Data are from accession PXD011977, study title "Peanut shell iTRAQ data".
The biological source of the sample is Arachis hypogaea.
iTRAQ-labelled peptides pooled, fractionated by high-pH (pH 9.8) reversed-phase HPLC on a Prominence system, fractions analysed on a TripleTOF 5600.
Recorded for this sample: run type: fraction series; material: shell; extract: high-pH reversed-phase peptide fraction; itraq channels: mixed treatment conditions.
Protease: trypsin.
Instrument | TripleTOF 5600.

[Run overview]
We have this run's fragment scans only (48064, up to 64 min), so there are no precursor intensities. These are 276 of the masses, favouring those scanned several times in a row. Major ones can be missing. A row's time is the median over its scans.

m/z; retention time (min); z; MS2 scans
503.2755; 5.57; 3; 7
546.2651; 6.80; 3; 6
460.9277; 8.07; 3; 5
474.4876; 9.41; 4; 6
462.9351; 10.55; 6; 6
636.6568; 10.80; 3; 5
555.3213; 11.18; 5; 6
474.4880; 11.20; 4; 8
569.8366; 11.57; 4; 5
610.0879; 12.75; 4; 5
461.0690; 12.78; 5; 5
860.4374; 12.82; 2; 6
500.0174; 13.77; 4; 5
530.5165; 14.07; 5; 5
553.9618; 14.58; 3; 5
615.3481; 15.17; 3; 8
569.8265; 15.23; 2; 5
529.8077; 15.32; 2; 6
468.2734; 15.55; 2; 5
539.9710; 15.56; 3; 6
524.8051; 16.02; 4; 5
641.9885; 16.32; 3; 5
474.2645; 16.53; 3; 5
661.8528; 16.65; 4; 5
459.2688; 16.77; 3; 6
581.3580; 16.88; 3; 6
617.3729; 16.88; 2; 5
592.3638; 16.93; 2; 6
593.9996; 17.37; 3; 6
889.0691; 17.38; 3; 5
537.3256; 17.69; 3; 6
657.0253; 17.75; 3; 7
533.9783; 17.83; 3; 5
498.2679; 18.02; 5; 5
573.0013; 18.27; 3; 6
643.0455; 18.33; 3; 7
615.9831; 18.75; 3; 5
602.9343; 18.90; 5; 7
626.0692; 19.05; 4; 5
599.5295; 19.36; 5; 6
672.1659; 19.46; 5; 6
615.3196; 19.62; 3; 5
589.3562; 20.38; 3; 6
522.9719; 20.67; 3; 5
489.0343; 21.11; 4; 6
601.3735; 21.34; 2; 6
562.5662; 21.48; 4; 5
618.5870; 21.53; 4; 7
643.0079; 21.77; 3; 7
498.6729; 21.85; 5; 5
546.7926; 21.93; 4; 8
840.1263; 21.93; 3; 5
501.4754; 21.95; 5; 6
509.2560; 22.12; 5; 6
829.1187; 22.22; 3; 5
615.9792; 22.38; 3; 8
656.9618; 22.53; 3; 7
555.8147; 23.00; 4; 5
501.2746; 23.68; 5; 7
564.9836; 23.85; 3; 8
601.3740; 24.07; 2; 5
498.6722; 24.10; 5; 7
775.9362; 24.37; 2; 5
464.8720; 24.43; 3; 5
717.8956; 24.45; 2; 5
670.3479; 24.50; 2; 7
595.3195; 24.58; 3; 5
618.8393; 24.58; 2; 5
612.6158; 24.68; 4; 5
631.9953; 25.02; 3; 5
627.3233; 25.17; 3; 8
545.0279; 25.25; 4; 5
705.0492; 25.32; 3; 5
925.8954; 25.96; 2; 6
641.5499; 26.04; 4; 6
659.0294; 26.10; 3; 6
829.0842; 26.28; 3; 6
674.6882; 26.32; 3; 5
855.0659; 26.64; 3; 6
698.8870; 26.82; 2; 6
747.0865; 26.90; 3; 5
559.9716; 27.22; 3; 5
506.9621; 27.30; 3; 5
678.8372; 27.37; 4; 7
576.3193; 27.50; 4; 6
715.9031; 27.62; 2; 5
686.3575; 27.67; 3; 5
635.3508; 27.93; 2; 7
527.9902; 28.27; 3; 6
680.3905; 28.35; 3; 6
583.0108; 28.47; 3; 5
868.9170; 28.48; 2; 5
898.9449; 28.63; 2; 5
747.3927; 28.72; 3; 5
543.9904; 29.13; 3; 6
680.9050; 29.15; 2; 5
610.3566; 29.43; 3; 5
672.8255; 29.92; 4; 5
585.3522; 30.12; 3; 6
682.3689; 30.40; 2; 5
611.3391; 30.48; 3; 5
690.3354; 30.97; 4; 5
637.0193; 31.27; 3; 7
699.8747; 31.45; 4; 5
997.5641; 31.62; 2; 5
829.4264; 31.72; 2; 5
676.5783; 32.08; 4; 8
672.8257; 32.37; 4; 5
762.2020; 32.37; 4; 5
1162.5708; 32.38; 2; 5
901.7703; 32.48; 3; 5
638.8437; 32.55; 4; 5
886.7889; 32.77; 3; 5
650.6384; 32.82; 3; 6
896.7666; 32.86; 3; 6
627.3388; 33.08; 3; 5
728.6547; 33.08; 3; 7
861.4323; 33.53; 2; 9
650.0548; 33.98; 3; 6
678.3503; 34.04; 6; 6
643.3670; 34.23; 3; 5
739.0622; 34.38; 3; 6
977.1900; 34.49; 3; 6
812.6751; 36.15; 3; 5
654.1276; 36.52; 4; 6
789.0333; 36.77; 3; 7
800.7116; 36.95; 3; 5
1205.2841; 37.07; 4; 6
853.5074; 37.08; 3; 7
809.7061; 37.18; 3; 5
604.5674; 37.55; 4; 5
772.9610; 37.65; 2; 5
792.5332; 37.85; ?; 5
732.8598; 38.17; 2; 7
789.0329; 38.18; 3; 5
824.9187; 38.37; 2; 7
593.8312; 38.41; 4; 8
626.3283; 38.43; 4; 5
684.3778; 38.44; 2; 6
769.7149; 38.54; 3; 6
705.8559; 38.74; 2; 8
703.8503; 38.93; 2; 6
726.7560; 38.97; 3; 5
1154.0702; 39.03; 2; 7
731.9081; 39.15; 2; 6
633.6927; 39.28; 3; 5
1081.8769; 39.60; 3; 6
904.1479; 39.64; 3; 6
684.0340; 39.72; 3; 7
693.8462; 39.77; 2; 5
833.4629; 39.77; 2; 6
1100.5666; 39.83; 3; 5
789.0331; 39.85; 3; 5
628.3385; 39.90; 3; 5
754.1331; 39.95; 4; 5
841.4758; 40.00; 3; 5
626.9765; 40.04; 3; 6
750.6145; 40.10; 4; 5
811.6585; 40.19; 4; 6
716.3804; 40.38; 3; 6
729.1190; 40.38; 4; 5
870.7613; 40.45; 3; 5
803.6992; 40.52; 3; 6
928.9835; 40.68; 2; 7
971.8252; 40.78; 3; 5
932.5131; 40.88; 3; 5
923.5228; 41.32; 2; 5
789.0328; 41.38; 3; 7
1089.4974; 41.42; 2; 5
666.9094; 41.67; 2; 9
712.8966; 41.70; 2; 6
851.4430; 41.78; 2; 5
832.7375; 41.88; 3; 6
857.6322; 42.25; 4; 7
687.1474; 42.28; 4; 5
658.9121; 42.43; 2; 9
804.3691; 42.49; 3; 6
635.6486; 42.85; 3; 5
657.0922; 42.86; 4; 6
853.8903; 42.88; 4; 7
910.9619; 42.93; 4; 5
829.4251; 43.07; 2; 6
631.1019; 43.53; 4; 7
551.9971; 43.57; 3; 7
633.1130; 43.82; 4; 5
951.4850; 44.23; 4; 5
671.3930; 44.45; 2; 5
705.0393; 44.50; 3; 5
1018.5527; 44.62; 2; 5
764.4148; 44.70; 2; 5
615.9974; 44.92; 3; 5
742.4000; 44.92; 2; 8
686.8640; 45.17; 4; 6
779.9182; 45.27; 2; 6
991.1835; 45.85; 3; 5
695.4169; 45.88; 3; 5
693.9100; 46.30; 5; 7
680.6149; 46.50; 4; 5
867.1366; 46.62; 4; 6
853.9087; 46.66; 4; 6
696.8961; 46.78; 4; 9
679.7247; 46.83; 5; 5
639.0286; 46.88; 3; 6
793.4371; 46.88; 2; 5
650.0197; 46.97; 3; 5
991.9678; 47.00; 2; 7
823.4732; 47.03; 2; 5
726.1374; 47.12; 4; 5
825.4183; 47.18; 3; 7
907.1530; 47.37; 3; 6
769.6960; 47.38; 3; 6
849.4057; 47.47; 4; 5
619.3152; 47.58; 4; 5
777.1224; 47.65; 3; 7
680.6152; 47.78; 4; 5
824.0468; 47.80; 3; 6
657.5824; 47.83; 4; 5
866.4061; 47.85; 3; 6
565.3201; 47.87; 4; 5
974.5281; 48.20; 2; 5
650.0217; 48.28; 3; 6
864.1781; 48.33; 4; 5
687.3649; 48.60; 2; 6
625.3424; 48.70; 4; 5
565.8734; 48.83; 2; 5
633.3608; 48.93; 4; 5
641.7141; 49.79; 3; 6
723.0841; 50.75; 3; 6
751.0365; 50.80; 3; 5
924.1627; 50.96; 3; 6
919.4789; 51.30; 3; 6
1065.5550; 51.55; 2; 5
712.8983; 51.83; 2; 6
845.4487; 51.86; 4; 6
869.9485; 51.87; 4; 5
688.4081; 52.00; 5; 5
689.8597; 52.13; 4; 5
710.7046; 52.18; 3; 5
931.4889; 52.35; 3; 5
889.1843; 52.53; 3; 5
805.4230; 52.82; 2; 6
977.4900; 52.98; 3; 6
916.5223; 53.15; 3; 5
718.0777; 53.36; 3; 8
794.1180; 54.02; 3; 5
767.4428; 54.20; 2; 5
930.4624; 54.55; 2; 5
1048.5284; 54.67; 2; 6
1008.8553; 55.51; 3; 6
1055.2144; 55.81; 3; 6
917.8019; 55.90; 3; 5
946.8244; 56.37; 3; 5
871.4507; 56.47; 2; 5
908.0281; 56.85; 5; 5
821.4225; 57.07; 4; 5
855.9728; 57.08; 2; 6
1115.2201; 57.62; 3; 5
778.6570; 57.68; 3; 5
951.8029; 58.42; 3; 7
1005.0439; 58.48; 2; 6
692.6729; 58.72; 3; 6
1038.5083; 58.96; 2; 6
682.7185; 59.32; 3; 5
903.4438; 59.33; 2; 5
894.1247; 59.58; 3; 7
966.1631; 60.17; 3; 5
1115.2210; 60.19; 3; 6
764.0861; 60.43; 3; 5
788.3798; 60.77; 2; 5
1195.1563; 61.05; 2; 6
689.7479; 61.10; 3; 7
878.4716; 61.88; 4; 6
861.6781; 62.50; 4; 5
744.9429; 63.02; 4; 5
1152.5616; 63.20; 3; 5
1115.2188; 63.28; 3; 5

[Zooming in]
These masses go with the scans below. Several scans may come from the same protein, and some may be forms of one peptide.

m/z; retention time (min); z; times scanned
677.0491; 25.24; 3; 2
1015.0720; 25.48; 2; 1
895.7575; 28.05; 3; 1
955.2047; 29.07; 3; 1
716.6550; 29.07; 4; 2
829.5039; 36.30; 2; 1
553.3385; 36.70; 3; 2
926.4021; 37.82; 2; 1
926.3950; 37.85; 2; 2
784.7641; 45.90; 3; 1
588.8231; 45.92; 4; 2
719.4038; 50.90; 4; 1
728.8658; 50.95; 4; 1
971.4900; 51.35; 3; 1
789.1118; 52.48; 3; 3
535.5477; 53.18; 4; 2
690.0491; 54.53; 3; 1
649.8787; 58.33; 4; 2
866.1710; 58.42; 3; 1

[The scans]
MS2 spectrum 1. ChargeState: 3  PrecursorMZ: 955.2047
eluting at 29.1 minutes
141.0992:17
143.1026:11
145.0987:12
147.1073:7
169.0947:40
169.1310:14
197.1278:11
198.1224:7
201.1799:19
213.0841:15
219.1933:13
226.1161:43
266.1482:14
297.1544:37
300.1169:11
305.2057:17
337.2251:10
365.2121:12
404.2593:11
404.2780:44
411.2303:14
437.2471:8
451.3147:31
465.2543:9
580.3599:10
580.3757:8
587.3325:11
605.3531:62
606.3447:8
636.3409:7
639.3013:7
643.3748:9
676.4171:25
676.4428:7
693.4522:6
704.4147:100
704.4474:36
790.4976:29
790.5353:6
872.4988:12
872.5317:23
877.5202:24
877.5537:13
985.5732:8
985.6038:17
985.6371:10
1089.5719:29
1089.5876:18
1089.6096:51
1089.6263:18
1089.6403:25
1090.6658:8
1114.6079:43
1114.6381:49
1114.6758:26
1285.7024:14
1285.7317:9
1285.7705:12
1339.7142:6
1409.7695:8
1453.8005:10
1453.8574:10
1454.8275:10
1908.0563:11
Possible sequences: {"(itraq8)-VSNVPALEPQAPAPVPDSPLEK(itraq8)": "secure"}
Annotated peaks:
* 266.1482 = int PAP
* 297.1544 = int PQA
* 300.1169 = int PDS
* 404.2780 = b1+
* 451.3147 = y1+
* 580.3599 = y2+
* 605.3531 = b3+
* 639.3013 = int PDSPLE
* 643.3748 = y9++
* 676.4171 = y3-NH3+
* 693.4522 = y3+
* 704.4147 = b4+
* 790.4976 = y4+
* 872.4988 = b6+
* 877.5202 = y5+
* 985.6038 = b7+
* 1089.6096 = y7+
* 1114.6381 = b8+
* 1285.7317 = y9+
* 1453.8005 = y11+

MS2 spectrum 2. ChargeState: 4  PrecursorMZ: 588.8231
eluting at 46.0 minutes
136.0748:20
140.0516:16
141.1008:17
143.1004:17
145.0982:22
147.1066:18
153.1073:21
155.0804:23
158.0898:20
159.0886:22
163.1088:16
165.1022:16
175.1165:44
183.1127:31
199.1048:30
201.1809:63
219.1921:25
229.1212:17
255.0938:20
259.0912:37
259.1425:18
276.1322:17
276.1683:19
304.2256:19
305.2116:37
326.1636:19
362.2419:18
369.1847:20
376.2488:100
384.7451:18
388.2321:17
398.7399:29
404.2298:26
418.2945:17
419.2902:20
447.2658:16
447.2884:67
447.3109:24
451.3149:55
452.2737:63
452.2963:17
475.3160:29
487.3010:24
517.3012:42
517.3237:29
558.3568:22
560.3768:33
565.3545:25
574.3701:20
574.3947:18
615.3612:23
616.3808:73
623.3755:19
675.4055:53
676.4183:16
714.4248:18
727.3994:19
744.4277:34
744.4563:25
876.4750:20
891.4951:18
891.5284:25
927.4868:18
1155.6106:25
Possible sequences: {"(itraq8)-AAIDSNSQVGTIFQVLQTR": "secure"}
Annotated peaks:
* 158.0898 = y1-NH3+
* 175.1165 = y1+
* 259.1425 = y2-NH3+
* 276.1683 = y2+
* 305.2116 = whole tag
* 376.2488 = b1+
* 404.2298 = y3+
* 419.2902 = a2+
* 447.2884 = b2+
* 517.3012 = y4+
* 560.3768 = b3+
* 616.3808 = y5+
* 675.4055 = b4+
* 727.3994 = y6-NH3+
* 744.4277 = y6+
* 876.4750 = b6+
* 891.4951 = y7+

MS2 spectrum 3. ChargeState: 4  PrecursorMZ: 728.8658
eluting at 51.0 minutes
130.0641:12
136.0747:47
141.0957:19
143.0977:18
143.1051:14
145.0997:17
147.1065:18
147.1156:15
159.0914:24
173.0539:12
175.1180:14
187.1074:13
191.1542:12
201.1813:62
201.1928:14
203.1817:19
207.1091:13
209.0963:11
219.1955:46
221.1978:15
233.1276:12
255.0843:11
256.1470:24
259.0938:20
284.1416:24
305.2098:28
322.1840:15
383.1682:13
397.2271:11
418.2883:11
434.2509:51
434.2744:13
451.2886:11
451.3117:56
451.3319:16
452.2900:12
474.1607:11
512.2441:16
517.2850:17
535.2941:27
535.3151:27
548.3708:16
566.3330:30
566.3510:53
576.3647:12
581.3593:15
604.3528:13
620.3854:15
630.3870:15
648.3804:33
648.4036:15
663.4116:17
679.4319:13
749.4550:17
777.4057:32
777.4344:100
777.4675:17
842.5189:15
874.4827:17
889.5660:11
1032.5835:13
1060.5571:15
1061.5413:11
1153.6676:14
Possible sequences: {"(itraq8)-ETIEPWLDGSFN(deam)GN(deam)GFLYDK(itraq8)": "uncertain", "(itraq8)-ETIEPWLDGSFN(deam)GNGFLYDK(itraq8) as its M+1 isotope": "outside chance", "(itraq8)-ETIEPWLDGSFNGN(deam)GFLYDK(itraq8) as its M+1 isotope": "outside chance"}
The extra dalton could be deamidation or an isotope peak.
Annotated peaks, assuming the first:
* 136.0747 = imm. Y
* 159.0914 = imm. W
* 305.2098 = whole tag
* 434.2509 = b1+
* 451.3117 = y1+
* 512.2441 = int PWLD
* 517.2850 = b2-H2O+
* 535.2941 = b2+
* 566.3510 = y2+
* 620.3854 = a3+
* 630.3870 = b3-H2O+
* 648.3804 = b3+
* 777.4344 = b4+
* 874.4827 = b5+
* 1060.5571 = b6+

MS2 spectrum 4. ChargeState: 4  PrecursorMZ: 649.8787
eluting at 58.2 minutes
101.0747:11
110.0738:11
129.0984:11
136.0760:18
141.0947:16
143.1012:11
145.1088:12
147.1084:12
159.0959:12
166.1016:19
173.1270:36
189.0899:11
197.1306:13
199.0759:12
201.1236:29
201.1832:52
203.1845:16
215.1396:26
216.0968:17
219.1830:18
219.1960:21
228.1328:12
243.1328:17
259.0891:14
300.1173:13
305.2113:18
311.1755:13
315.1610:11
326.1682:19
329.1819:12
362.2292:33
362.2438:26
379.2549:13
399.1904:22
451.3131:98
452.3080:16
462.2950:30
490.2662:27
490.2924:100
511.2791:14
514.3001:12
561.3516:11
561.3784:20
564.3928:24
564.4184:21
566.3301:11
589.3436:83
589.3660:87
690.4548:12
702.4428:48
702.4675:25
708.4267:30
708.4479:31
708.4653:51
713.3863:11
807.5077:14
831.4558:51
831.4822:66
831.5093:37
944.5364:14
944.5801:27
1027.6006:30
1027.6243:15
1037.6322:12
Possible sequences: {"(itraq8)-GQVLEITVQSLSETVGSLK(itraq8)": "secure"}
Annotated peaks:
* 305.2113 = whole tag
* 329.1819 = int TVQ
* 362.2292 = b1+
* 451.3131 = y1+
* 462.2950 = a2+
* 490.2924 = b2+
* 564.3928 = y2+
* 589.3660 = b3+
* 690.4548 = y4-H2O+
* 702.4428 = b4+
* 708.4479 = y4+
* 807.5077 = y5+
* 831.4822 = b5+
* 944.5801 = b6+
* 1027.6006 = b7-H2O+
* 1037.6322 = y7+

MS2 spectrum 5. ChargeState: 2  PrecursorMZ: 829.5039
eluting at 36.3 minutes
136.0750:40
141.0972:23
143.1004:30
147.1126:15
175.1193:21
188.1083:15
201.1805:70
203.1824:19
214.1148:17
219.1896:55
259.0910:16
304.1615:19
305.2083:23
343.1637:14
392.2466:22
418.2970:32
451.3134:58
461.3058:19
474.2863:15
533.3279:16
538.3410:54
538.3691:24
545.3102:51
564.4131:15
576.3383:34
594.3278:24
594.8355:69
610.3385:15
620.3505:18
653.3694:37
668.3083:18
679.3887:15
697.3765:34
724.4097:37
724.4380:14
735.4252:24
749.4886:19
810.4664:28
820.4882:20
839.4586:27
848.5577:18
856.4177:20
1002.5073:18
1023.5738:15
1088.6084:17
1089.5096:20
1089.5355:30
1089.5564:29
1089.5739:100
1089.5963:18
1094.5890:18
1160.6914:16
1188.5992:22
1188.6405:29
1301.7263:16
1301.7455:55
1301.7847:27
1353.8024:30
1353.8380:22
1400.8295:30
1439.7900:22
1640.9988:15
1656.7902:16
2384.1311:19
Possible sequences: {"(itraq8)-SFASIVNALK(itraq8)": "probable"}
Annotated peaks:
* 392.2466 = b1+
* 451.3134 = y1+
* 564.4131 = y2+
* 610.3385 = b3+
* 697.3765 = b4+
* 749.4886 = y4+
* 810.4664 = b5+
* 820.4882 = precursor-H2O++
* 848.5577 = y5+
* 1023.5738 = b7+

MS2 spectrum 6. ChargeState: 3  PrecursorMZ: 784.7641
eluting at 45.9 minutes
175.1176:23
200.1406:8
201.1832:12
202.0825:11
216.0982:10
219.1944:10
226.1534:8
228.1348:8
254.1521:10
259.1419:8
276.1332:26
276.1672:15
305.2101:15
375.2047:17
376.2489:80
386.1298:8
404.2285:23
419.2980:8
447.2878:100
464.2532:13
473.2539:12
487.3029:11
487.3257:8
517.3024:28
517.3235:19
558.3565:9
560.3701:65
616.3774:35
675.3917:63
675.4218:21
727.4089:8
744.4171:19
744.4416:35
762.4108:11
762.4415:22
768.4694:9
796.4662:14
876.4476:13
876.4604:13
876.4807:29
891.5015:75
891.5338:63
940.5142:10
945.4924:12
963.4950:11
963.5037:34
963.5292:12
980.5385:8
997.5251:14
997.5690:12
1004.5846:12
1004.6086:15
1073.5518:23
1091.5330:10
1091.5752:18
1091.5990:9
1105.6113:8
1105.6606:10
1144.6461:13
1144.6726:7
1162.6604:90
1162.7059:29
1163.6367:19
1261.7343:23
Same neutral mass as scan 2, at another charge and at about the same time. Shared peaks include that scan's b6+, y1+, y2+, y3+, y4+, y5+, y6+ and y7+.
Possible sequences: {"(itraq8)-AAIDSNSQVGTIFQVLQTR": "secure"}
Annotated peaks:
* 175.1176 = y1+
* 200.1406 = int QV-CO
* 202.0825 = int SN
* 216.0982 = int SQ
* 228.1348 = int QV
* 259.1419 = y2-NH3+
* 276.1332 = int FQ
* 276.1672 = y2+
* 305.2101 = whole tag
* 375.2047 = int FQV
* 376.2489 = b1+
* 404.2285 = y3+
* 419.2980 = a2+
* 447.2878 = b2+
* 517.3024 = y4+
* 560.3701 = b3+
* 616.3774 = y5+
* 675.3917 = b4+
* 727.4089 = y6-NH3+
* 744.4171 = b5-H2O+
* 744.4416 = y6+
* 762.4415 = b5+
* 876.4807 = b6+
* 891.5015 = y7+
* 945.4924 = b7-H2O+
* 963.5037 = b7+
* 1004.5846 = y8+
* 1073.5518 = b8-H2O+
* 1091.5752 = b8+
* 1144.6461 = y10-H2O+
* 1162.6604 = y10+
* 1261.7343 = y11+

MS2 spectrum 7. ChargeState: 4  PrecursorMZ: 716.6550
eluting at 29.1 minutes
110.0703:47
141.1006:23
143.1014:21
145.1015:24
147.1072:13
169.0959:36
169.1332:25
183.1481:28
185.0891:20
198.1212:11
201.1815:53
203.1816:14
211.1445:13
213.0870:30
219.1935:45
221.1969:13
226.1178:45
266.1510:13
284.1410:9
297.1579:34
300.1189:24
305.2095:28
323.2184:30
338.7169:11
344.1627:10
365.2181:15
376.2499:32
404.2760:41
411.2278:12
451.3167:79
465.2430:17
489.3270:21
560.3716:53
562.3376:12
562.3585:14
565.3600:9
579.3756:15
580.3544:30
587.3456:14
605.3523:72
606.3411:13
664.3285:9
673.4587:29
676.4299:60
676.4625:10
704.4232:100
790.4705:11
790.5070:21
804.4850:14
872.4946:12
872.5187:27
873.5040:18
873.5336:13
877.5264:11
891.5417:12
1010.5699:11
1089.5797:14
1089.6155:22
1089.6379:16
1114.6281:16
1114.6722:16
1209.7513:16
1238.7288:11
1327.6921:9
The same neutral mass as scan 1, in a different charge state and at about the same time. Recurring here: that scan's b4+, b6+, b8+, y1+, y2+, y4+, y5+ and y7+.
Possible sequences: {"(itraq8)-VSNVPALEPQAPAPVPDSPLEK(itraq8)": "probable"}
Annotated peaks:
* 266.1510 = int PAP
* 300.1189 = int PDS
* 305.2095 = whole tag
* 338.7169 = y3-NH3++
* 365.2181 = int PAPV
* 404.2760 = b1+
* 451.3167 = y1+
* 465.2430 = int PQAPA
* 562.3585 = y2-H2O+
* 580.3544 = y2+
* 587.3456 = b3-H2O+
* 605.3523 = b3+
* 676.4299 = y3-NH3+
* 704.4232 = b4+
* 790.5070 = y4+
* 872.5187 = b6+
* 877.5264 = y5+
* 1089.6155 = y7+
* 1114.6281 = b8+

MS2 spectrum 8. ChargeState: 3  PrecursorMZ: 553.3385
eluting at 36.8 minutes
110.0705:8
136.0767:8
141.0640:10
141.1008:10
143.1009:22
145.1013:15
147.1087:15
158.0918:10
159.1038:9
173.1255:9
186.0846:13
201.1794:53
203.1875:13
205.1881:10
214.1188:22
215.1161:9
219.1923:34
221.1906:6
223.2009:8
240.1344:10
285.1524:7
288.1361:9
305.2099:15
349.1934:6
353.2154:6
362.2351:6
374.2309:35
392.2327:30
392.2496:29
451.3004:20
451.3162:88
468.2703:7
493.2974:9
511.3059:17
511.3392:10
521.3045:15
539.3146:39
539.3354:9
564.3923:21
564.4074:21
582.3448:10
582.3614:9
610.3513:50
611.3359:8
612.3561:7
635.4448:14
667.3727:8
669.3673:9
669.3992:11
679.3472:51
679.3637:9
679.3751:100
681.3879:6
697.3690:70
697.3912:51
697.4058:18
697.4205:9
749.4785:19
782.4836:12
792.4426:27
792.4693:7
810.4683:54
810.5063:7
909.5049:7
Same neutral mass as scan 5, in a different charge state. Recurring here: scan 5's b1+, b3+, b4+, b5+, y1+, y2+ and y4+.
Possible sequences: {"(itraq8)-SFASIVNALK(itraq8)": "secure"}
Annotated peaks:
* 214.1188 = int VN
* 392.2496 = b1+
* 451.3162 = y1+
* 521.3045 = b2-H2O+
* 539.3146 = b2+
* 564.4074 = y2+
* 582.3614 = a3+
* 610.3513 = b3+
* 635.4448 = y3+
* 679.3751 = b4-H2O+
* 697.3912 = b4+
* 749.4785 = y4+
* 792.4426 = b5-H2O+
* 810.4683 = b5+

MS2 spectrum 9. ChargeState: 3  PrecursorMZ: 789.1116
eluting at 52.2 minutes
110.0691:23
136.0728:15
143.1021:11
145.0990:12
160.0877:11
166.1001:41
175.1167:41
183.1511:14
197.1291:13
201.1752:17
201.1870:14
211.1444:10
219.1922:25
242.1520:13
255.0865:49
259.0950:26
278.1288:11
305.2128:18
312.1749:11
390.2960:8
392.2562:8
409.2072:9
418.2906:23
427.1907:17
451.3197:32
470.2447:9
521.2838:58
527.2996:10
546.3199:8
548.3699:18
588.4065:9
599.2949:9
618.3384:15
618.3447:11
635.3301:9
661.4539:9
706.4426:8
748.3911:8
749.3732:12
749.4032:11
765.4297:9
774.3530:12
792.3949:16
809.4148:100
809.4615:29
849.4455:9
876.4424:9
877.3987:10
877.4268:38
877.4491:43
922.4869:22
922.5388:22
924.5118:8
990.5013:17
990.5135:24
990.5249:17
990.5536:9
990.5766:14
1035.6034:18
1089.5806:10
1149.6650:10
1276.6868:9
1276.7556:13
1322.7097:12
Possible sequences: {"(itraq8)-SEPMQLVQLIIPIESAHR": "secure"}
Annotated peaks:
* 110.0691 = imm. H
* 175.1167 = y1+
* 305.2128 = whole tag
* 312.1749 = y2+
* 470.2447 = y4+
* 521.2838 = b2+
* 599.2949 = y5+
* 618.3384 = b3+
* 749.3732 = b4+
* 792.3949 = y7-NH3+
* 809.4148 = y7+
* 849.4455 = a5+
* 877.4491 = b5+
* 990.5249 = b6+
* 1035.6034 = y9+
* 1089.5806 = b7+
* 1276.7556 = y11+

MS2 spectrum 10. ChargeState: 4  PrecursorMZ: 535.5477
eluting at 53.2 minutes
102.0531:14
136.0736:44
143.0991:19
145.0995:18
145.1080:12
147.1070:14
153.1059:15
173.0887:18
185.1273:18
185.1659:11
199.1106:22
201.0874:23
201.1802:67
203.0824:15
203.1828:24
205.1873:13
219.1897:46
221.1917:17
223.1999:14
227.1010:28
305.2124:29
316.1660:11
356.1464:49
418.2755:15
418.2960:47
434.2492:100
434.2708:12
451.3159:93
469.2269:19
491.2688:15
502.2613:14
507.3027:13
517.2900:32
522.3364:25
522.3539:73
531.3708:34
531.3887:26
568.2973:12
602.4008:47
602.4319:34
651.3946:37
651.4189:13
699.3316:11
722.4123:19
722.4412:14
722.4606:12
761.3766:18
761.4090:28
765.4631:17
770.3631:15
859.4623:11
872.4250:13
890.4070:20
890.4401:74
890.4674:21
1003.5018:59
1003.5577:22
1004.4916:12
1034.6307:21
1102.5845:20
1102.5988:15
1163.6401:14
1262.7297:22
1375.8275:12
Possible sequences: {"(itraq8)-ETPEELVMALAEAK(itraq8)": "secure"}
Annotated peaks:
* 305.2124 = whole tag
* 316.1660 = int MAL
* 356.1464 = int PEE
* 434.2492 = b1+
* 451.3159 = y1+
* 469.2269 = int PEEL
* 507.3027 = a2+
* 517.2900 = b2-H2O+
* 522.3539 = y2+
* 568.2973 = int PEELV
* 651.3946 = y3+
* 722.4412 = y4+
* 761.4090 = b4+
* 872.4250 = b5-H2O+
* 890.4401 = b5+
* 1102.5988 = b7+

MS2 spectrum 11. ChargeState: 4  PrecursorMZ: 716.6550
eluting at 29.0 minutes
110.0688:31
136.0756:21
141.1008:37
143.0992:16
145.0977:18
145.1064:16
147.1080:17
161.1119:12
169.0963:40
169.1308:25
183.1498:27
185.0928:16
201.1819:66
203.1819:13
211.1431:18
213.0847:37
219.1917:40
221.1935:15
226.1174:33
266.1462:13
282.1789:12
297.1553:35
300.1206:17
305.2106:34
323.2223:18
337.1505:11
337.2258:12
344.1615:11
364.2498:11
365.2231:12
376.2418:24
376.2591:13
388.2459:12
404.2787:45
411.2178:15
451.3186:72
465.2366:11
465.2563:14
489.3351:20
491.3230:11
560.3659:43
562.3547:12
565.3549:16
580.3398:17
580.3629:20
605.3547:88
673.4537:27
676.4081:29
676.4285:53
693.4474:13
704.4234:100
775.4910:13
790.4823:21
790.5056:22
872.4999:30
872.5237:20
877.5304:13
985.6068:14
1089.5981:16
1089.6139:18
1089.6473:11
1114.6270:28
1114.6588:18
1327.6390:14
The same precursor as scan 7 and at about the same time. The peaks in common include that scan's b4+, b6+, b8+, y1+, y2+, y4+, y5+ and y7+.
Possible sequences: {"(itraq8)-VSNVPALEPQAPAPVPDSPLEK(itraq8)": "secure"}
Annotated peaks:
* 297.1553 = int PQA
* 300.1206 = int PDS
* 305.2106 = whole tag
* 404.2787 = b1+
* 451.3186 = y1+
* 562.3547 = y2-H2O+
* 580.3629 = y2+
* 605.3547 = b3+
* 676.4081 = y3-NH3+
* 676.4285 = a4+
* 693.4474 = y3+
* 704.4234 = b4+
* 790.5056 = y4+
* 872.5237 = b6+
* 877.5304 = y5+
* 985.6068 = b7+
* 1089.6139 = y7+
* 1114.6270 = b8+

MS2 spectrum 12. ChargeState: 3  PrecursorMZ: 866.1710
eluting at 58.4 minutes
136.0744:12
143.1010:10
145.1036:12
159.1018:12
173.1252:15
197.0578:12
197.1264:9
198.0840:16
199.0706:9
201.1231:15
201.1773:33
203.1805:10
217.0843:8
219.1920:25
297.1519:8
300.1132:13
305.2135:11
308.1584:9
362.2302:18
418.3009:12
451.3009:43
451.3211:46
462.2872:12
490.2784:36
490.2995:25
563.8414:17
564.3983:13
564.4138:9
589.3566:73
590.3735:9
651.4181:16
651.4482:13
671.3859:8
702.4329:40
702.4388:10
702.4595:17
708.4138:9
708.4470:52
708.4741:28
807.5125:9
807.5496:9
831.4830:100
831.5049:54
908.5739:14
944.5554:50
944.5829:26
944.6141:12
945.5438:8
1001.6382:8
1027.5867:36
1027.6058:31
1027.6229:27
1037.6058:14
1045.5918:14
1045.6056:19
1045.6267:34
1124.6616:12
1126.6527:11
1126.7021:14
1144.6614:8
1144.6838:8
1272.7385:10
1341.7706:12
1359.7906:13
The same neutral mass as scan 4, in a different charge state and at about the same time. Shared peaks include scan 4's b3+, b4+, b5+, b6+, y1+, y2+, y4+ and y5+.
Possible sequences: {"(itraq8)-GQVLEITVQSLSETVGSLK(itraq8)": "secure"}
Annotated peaks:
* 201.1231 = int TV
* 305.2135 = whole tag
* 362.2302 = b1+
* 451.3211 = y1+
* 462.2872 = a2+
* 490.2995 = b2+
* 564.3983 = y2+
* 589.3566 = b3+
* 651.4181 = y3+
* 702.4388 = b4+
* 708.4470 = y4+
* 807.5125 = y5+
* 831.4830 = b5+
* 908.5739 = y6+
* 944.5829 = b6+
* 1027.6058 = b7-H2O+
* 1037.6058 = y7+
* 1045.5918 = y17-NH3++
* 1045.6267 = b7+
* 1124.6616 = y8+
* 1126.6527 = b8-H2O+
* 1144.6838 = b8+
* 1272.7385 = b9+
* 1341.7706 = b10-H2O+
* 1359.7906 = b10+

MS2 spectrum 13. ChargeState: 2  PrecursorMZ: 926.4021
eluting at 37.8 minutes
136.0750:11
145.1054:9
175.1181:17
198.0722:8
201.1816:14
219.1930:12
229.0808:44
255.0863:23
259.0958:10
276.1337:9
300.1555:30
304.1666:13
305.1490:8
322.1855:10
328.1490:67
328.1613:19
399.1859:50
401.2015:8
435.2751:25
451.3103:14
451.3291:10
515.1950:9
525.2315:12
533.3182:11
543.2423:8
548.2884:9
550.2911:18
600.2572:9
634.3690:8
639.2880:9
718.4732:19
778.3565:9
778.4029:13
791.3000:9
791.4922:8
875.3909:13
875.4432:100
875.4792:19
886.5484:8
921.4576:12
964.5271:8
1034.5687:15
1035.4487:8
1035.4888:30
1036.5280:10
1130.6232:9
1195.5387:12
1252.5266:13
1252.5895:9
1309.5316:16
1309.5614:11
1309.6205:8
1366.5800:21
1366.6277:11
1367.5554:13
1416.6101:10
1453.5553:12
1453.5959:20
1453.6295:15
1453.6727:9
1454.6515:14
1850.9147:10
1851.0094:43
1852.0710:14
Possible sequences: {"(ac)-GEVASGGGC(cam)C(cam)PPMDLFR": "probable"}
Annotated peaks:
* 175.1181 = y1+
* 229.0808 = b2+
* 300.1555 = a3+
* 322.1855 = y2+
* 328.1490 = b3+
* 399.1859 = b4+
* 435.2751 = y3+
* 525.2315 = b6-H2O+
* 543.2423 = b6+
* 550.2911 = y4+
* 600.2572 = b7+
* 778.4029 = y6+
* 875.4432 = y7+
* 1035.4888 = y8+
* 1252.5266 = y10+
* 1309.5614 = y11+
* 1366.5800 = y12+
* 1453.5959 = y13+

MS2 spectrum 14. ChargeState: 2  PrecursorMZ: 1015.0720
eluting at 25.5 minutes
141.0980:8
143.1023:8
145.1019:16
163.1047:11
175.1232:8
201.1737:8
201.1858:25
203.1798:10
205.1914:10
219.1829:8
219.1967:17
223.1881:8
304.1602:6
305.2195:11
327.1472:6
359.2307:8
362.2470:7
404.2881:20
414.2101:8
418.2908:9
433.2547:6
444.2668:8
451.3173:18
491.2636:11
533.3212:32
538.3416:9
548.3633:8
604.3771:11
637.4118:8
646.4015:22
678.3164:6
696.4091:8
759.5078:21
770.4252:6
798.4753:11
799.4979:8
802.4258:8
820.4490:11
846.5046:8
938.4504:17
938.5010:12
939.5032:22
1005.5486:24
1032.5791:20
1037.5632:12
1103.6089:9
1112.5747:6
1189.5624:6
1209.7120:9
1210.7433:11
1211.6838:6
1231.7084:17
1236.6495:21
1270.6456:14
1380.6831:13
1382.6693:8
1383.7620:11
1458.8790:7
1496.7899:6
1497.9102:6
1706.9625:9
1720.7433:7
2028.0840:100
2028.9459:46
Possible sequences: {"(itraq8)-VEILSADAQPSYK(itraq8)": "secure"}
Annotated peaks:
* 404.2881 = b1+
* 451.3173 = y1+
* 533.3212 = b2+
* 646.4015 = b3+
* 798.4753 = y4+
* 846.5046 = b5+
* 1032.5791 = b7+
* 1103.6089 = b8+
* 1112.5747 = y7+
* 1270.6456 = y9+
* 1383.7620 = y10+
* 1496.7899 = y11+

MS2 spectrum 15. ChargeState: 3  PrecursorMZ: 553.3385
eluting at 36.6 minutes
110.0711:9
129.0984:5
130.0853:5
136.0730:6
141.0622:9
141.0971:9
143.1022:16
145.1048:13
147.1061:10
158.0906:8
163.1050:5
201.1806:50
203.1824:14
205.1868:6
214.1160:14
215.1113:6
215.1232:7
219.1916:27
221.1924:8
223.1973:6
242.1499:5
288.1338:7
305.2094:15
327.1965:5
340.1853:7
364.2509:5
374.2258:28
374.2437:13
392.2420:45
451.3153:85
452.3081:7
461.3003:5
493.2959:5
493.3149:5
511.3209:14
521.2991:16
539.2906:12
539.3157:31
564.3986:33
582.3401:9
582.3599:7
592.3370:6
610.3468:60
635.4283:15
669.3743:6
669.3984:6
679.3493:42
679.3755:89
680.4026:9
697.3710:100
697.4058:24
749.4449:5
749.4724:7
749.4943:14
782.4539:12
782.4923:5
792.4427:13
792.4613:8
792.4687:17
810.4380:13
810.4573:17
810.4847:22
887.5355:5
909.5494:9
The same precursor as scan 8 and at about the same time. Shared peaks include scan 8's b1+, b2+, b3+, b5+, y1+, y2+ and y4+.
Possible sequences: {"(itraq8)-SFASIVNALK(itraq8)": "secure"}
Annotated peaks:
* 214.1160 = int VN
* 305.2094 = whole tag
* 364.2509 = a1+
* 392.2420 = b1+
* 451.3153 = y1+
* 511.3209 = a2+
* 521.2991 = b2-H2O+
* 539.3157 = b2+
* 564.3986 = y2+
* 582.3599 = a3+
* 592.3370 = b3-H2O+
* 610.3468 = b3+
* 635.4283 = y3+
* 679.3755 = b4-H2O+
* 697.3710 = b4+
* 749.4724 = y4+
* 792.4613 = b5-H2O+
* 810.4573 = b5+
* 909.5494 = b6+

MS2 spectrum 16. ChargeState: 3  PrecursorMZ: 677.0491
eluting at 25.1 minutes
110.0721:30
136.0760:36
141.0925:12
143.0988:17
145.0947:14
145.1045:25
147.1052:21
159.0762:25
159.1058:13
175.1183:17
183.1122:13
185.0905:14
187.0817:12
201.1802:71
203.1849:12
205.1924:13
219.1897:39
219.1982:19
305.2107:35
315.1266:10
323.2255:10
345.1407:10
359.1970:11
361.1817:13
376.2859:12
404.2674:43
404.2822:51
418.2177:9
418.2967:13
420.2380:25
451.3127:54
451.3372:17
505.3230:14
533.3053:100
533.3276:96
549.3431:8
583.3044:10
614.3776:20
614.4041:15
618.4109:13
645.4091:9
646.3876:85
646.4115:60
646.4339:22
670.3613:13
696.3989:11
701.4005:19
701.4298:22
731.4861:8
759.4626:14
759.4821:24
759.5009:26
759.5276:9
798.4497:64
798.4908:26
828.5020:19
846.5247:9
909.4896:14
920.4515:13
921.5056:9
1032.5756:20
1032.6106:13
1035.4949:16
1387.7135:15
Same neutral mass as scan 14, in a different charge state and at about the same time. The peaks in common include scan 14's b1+, b2+, b3+, b7+ and y1+.
Possible sequences: {"(itraq8)-VEILSADAQPSYK(itraq8)": "secure"}
Annotated peaks:
* 136.0760 = imm. Y
* 305.2107 = whole tag
* 345.1407 = int SADA
* 376.2859 = a1+
* 404.2822 = b1+
* 451.3127 = y1+
* 505.3230 = a2+
* 533.3276 = b2+
* 583.3044 = y8-H2O++
* 614.3776 = y2+
* 618.4109 = a3+
* 646.4115 = b3+
* 701.4005 = y3+
* 759.5009 = b4+
* 828.5020 = b5-H2O+
* 846.5247 = b5+
* 909.4896 = y5-NH3+
* 1032.5756 = b7+

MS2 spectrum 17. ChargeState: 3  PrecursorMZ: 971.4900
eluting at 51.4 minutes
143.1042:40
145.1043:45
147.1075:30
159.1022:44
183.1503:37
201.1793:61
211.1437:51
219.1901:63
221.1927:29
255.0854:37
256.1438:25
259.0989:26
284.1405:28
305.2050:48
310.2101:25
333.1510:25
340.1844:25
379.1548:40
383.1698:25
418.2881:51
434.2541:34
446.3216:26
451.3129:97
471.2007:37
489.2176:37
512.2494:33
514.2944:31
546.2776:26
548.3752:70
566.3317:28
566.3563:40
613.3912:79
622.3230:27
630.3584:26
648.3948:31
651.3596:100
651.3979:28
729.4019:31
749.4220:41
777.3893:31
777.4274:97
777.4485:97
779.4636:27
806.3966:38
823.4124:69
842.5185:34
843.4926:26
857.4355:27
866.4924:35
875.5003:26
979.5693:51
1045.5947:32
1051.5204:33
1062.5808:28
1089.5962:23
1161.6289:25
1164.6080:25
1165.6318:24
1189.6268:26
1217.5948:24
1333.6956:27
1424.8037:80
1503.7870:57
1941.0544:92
Possible sequences: {"(itraq8)-ETIEPWLDGSFN(deam)GNGFLYDK(itraq8) as its M+1 isotope": "outside chance", "(itraq8)-ETIEPWLDGSFNGN(deam)GFLYDK(itraq8) as its M+1 isotope": "outside chance", "(itraq8)-ETIEPWLDGSFN(deam)GN(deam)GFLYDK(itraq8)": "outside chance"}
The extra dalton could be deamidation or an isotope peak.
Annotated peaks, assuming the first:
* 434.2541 = b1+
* 451.3129 = y1+
* 566.3563 = y2+
* 648.3948 = b3+
* 729.4019 = y3+
* 777.4274 = b4+

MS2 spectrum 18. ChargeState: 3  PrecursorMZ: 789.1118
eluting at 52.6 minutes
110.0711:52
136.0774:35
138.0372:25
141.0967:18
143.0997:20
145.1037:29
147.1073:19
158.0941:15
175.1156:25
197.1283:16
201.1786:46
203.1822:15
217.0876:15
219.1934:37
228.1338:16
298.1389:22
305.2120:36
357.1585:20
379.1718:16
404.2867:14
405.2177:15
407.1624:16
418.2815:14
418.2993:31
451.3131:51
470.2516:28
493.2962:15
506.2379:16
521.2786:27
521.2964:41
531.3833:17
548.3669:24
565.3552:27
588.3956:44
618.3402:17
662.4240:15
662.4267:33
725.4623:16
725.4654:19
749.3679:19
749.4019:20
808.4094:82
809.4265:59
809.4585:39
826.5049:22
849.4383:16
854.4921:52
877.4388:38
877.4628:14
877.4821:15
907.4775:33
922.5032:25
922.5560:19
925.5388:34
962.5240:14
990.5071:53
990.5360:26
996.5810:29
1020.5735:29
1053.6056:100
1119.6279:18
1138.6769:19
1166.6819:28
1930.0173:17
The same precursor as scan 9 and at about the same time. Shared peaks include that scan's b2+, b3+, b4+, b5+, b6+, y1+, y4+ and y7+.
Possible sequences: {"(itraq8)-SEPMQLVQLIIPIESAHR": "secure"}
Annotated peaks:
* 110.0711 = imm. H
* 158.0941 = y1-NH3+
* 175.1156 = y1+
* 305.2120 = whole tag
* 357.1585 = int PMQ
* 405.2177 = y7++
* 470.2516 = y4+
* 493.2962 = a2+
* 521.2786 = b2+
* 618.3402 = b3+
* 749.3679 = b4+
* 809.4265 = y7+
* 849.4383 = a5+
* 877.4388 = b5+
* 922.5032 = y8+
* 962.5240 = a6+
* 990.5360 = b6+

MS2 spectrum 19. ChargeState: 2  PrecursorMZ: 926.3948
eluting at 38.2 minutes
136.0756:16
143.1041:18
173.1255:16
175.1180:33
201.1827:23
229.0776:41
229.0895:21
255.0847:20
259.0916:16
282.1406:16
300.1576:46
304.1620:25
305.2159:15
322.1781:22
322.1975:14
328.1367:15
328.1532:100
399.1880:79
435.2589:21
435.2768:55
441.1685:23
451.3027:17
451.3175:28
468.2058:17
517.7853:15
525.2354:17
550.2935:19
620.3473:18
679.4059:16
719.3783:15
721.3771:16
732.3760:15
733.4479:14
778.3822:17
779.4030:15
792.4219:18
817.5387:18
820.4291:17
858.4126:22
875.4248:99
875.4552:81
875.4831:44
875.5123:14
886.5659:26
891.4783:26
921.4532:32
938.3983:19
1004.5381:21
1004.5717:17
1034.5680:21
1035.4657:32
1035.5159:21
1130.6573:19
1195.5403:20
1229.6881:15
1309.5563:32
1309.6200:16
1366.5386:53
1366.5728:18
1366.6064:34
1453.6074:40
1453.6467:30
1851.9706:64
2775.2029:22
Same precursor as scan 13 and at about the same time. Recurring here: scan 13's y1+, y3+, y4+, y7+, y8+, y11+, y12+ and y13+.
Possible sequences: {"(ac)-GEVASGGGC(cam)C(cam)PPMDLFR": "secure"}
Annotated peaks:
* 175.1180 = y1+
* 229.0776 = b2+
* 300.1576 = a3+
* 328.1532 = b3+
* 399.1880 = b4+
* 435.2768 = y3+
* 468.2058 = b5-H2O+
* 525.2354 = b6-H2O+
* 550.2935 = y4+
* 778.3822 = y6+
* 858.4126 = y7-NH3+
* 875.4552 = y7+
* 1035.4657 = y8+
* 1309.5563 = y11+
* 1366.5728 = y12+
* 1453.6074 = y13+

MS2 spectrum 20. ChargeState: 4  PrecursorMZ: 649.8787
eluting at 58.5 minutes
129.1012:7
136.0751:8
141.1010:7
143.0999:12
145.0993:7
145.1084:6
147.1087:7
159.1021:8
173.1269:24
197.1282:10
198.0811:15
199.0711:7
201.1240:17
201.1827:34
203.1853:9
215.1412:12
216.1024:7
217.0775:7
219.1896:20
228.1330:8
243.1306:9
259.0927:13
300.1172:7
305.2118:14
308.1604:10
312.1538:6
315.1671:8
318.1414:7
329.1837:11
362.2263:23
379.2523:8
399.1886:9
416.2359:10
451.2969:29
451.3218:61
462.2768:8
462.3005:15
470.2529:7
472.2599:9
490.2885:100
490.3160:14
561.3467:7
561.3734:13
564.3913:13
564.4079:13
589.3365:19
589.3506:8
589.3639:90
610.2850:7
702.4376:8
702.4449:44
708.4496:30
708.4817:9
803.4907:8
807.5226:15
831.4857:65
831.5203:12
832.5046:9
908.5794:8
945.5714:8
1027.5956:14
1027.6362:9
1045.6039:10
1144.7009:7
Same precursor as scan 4 and at about the same time. Recurring here: scan 4's b2+, b3+, b4+, b5+, y1+, y4+ and y5+.
Possible sequences: {"(itraq8)-GQVLEITVQSLSETVGSLK(itraq8)": "secure"}
Annotated peaks:
* 173.1269 = int TV-CO
* 197.1282 = int IT-H2O
* 201.1240 = int TV
* 215.1412 = int IT
* 228.1330 = int QV
* 305.2118 = whole tag
* 315.1671 = int VQS
* 329.1837 = int TVQ
* 451.3218 = y1+
* 462.3005 = a2+
* 490.2885 = b2+
* 561.3734 = a3+
* 564.4079 = y2+
* 589.3639 = b3+
* 702.4449 = b4+
* 708.4496 = y4+
* 803.4907 = a5+
* 807.5226 = y5+
* 831.4857 = b5+
* 908.5794 = y6+
* 1027.5956 = b7-H2O+
* 1045.6039 = b7+
* 1144.7009 = b8+

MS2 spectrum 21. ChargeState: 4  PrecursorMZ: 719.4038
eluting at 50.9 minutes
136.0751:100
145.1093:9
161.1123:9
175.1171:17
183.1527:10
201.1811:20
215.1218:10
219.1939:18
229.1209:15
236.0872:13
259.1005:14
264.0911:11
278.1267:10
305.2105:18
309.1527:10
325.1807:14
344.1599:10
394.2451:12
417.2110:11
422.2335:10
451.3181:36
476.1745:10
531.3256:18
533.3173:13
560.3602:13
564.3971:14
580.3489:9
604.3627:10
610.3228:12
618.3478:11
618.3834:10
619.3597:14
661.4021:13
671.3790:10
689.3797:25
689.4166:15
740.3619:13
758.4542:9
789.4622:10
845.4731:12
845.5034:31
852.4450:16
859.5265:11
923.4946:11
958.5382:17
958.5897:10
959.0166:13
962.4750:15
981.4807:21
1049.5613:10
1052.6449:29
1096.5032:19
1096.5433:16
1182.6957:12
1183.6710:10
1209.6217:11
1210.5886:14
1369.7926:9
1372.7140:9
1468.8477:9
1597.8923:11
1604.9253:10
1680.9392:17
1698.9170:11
Possible sequences: {"(itraq8)-LDSK(itraq8)PGYVETFAIGVASAATLR": "probable"}
Annotated peaks:
* 136.0751 = imm. Y
* 175.1171 = y1+
* 305.2105 = whole tag
* 417.2110 = int PGYV
* 531.3256 = y5+
* 533.3173 = b2+
* 618.3478 = y6+
* 671.3790 = y7-H2O+
* 689.3797 = y7+
* 845.4731 = y9+
* 923.4946 = b11++
* 959.0166 = b12++
* 1052.6449 = b4+
* 1369.7926 = b7+
* 1468.8477 = b8+
* 1597.8923 = b9+
* 1680.9392 = b10-H2O+
* 1698.9170 = b10+

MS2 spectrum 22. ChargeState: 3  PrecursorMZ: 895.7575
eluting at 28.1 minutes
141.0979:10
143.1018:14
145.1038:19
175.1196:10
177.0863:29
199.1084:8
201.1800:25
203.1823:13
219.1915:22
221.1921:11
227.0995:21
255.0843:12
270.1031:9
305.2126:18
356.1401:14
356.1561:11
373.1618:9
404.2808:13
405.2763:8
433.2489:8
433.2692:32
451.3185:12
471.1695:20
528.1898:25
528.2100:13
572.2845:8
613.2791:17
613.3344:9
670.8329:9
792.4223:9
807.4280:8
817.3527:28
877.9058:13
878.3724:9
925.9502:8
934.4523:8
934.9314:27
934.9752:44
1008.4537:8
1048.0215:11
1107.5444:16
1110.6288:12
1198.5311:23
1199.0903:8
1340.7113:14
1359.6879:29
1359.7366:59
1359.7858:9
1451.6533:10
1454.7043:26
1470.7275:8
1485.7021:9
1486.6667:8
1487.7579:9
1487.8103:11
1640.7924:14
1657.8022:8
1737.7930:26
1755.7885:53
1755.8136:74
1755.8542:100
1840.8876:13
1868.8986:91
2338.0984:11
Possible sequences: {"(itraq8)-K(itraq8)EEDDDNWDLPEEDGLSA": "secure"}
Annotated peaks:
* 177.0863 = y2+
* 305.2126 = whole tag
* 471.1695 = int PEED
* 528.1898 = int PEEDG
* 613.3344 = b5++
* 670.8329 = b6++
* 817.3527 = y8+
* 925.9502 = b10-H2O++
* 934.9752 = b10++
* 1048.0215 = b12++
* 1110.6288 = b4+
* 1198.5311 = b15++
* 1454.7043 = b7+
* 1640.7924 = b8+
* 1737.7930 = b9-H2O+
* 1755.8136 = b9+
* 1868.8986 = b10+

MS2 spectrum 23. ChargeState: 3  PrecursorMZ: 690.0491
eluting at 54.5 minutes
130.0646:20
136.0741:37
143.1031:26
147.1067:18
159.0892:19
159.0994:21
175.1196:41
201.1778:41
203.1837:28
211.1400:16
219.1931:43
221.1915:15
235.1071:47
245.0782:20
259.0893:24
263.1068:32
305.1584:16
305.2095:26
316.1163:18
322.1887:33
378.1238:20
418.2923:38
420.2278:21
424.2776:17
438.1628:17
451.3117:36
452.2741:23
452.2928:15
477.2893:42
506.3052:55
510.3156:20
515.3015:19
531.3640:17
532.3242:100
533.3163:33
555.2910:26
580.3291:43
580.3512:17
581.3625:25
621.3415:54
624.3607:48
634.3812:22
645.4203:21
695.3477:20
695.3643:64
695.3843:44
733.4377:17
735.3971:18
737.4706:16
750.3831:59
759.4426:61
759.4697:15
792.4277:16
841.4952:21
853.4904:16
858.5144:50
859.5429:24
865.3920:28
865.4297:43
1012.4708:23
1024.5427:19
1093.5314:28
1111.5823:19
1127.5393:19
Possible sequences: {"(itraq8)-TAFLDGDSVVNLPLFR": "secure"}
Annotated peaks:
* 175.1196 = y1+
* 305.1584 = y2-NH3+
* 322.1887 = y2+
* 477.2893 = b2+
* 515.3015 = y4-NH3+
* 532.3242 = y4+
* 580.3291 = y10++
* 624.3607 = b3+
* 645.4203 = y5+
* 759.4426 = y6+
* 841.4952 = y7-NH3+
* 858.5144 = y7+
* 1024.5427 = b7+
* 1093.5314 = b8-H2O+

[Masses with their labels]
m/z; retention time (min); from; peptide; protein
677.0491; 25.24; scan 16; (itraq8)-VEILSADAQPSYK(itraq8); G3BP-like protein (A0A445DNN3)
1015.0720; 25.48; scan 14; (itraq8)-VEILSADAQPSYK(itraq8); G3BP-like protein (A0A445DNN3)
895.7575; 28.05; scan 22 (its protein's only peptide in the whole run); (itraq8)-K(itraq8)EEDDDNWDLPEEDGLSA; 30S ribosomal protein S21 (A0A445CU76) (rests on one peptide)
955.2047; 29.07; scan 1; (itraq8)-VSNVPALEPQAPAPVPDSPLEK(itraq8); G3BP-like protein (A0A445DNN3)
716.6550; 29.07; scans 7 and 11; (itraq8)-VSNVPALEPQAPAPVPDSPLEK(itraq8); G3BP-like protein (A0A445DNN3)
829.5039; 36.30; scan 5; (itraq8)-SFASIVNALK(itraq8); G3BP-like protein (A0A445DNN3)
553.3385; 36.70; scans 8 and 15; (itraq8)-SFASIVNALK(itraq8); G3BP-like protein (A0A445DNN3)
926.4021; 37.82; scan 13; (ac)-GEVASGGGC(cam)C(cam)PPMDLFR; V-type proton ATPase subunit a (A0A445A8H3)
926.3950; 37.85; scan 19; (ac)-GEVASGGGC(cam)C(cam)PPMDLFR; V-type proton ATPase subunit a (A0A445A8H3)
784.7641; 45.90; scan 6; (itraq8)-AAIDSNSQVGTIFQVLQTR; V-type proton ATPase subunit a (A0A445A8H3)
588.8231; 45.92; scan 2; (itraq8)-AAIDSNSQVGTIFQVLQTR; V-type proton ATPase subunit a (A0A445A8H3)
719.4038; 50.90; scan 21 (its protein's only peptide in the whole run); (itraq8)-LDSK(itraq8)PGYVETFAIGVASAATLR; Uncharacterized protein (A0A445BZU2) (rests on one peptide)
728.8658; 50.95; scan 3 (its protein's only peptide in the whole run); (itraq8)-ETIEPWLDGSFN(deam)GN(deam)GFLYDK(itraq8) (uncertain); glucan endo-1,3-beta-D-glucosidase (A0A445B277), if the peptide is right (rests on one peptide)
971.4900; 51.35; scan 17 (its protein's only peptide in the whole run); (itraq8)-ETIEPWLDGSFN(deam)GNGFLYDK(itraq8) as its M+1 isotope (only a guess); glucan endo-1,3-beta-D-glucosidase (A0A445B277), if the peptide is right (rests on one peptide)
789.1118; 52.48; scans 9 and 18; (itraq8)-SEPMQLVQLIIPIESAHR; V-type proton ATPase subunit a (A0A445A8H3)
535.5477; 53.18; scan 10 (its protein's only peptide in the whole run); (itraq8)-ETPEELVMALAEAK(itraq8); Maf-like protein (A0A445DLB3) (rests on one peptide)
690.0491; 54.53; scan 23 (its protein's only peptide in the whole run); (itraq8)-TAFLDGDSVVNLPLFR; Protein cereblon (A0A445BUB4) (rests on one peptide)
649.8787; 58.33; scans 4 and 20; (itraq8)-GQVLEITVQSLSETVGSLK(itraq8); Splicing factor 3A subunit 1 (A0A445BEY0)
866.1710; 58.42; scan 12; (itraq8)-GQVLEITVQSLSETVGSLK(itraq8); Splicing factor 3A subunit 1 (A0A445BEY0)

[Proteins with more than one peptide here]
- Scans 1, 5, 7, 8, 11, 14, 15 and 16: 3 peptides of G3BP-like protein (Ahy_A03g010828, A0A445DNN3). These scans cover residues 87-99, 247-256 and 277-298 of its 472 residues.
- Scans 2, 6, 9, 13, 18 and 19: 3 peptides of V-type proton ATPase subunit a (Ahy_B03g068060, A0A445A8H3). These scans cover residues 2-36 and 363-381 of its 820 residues.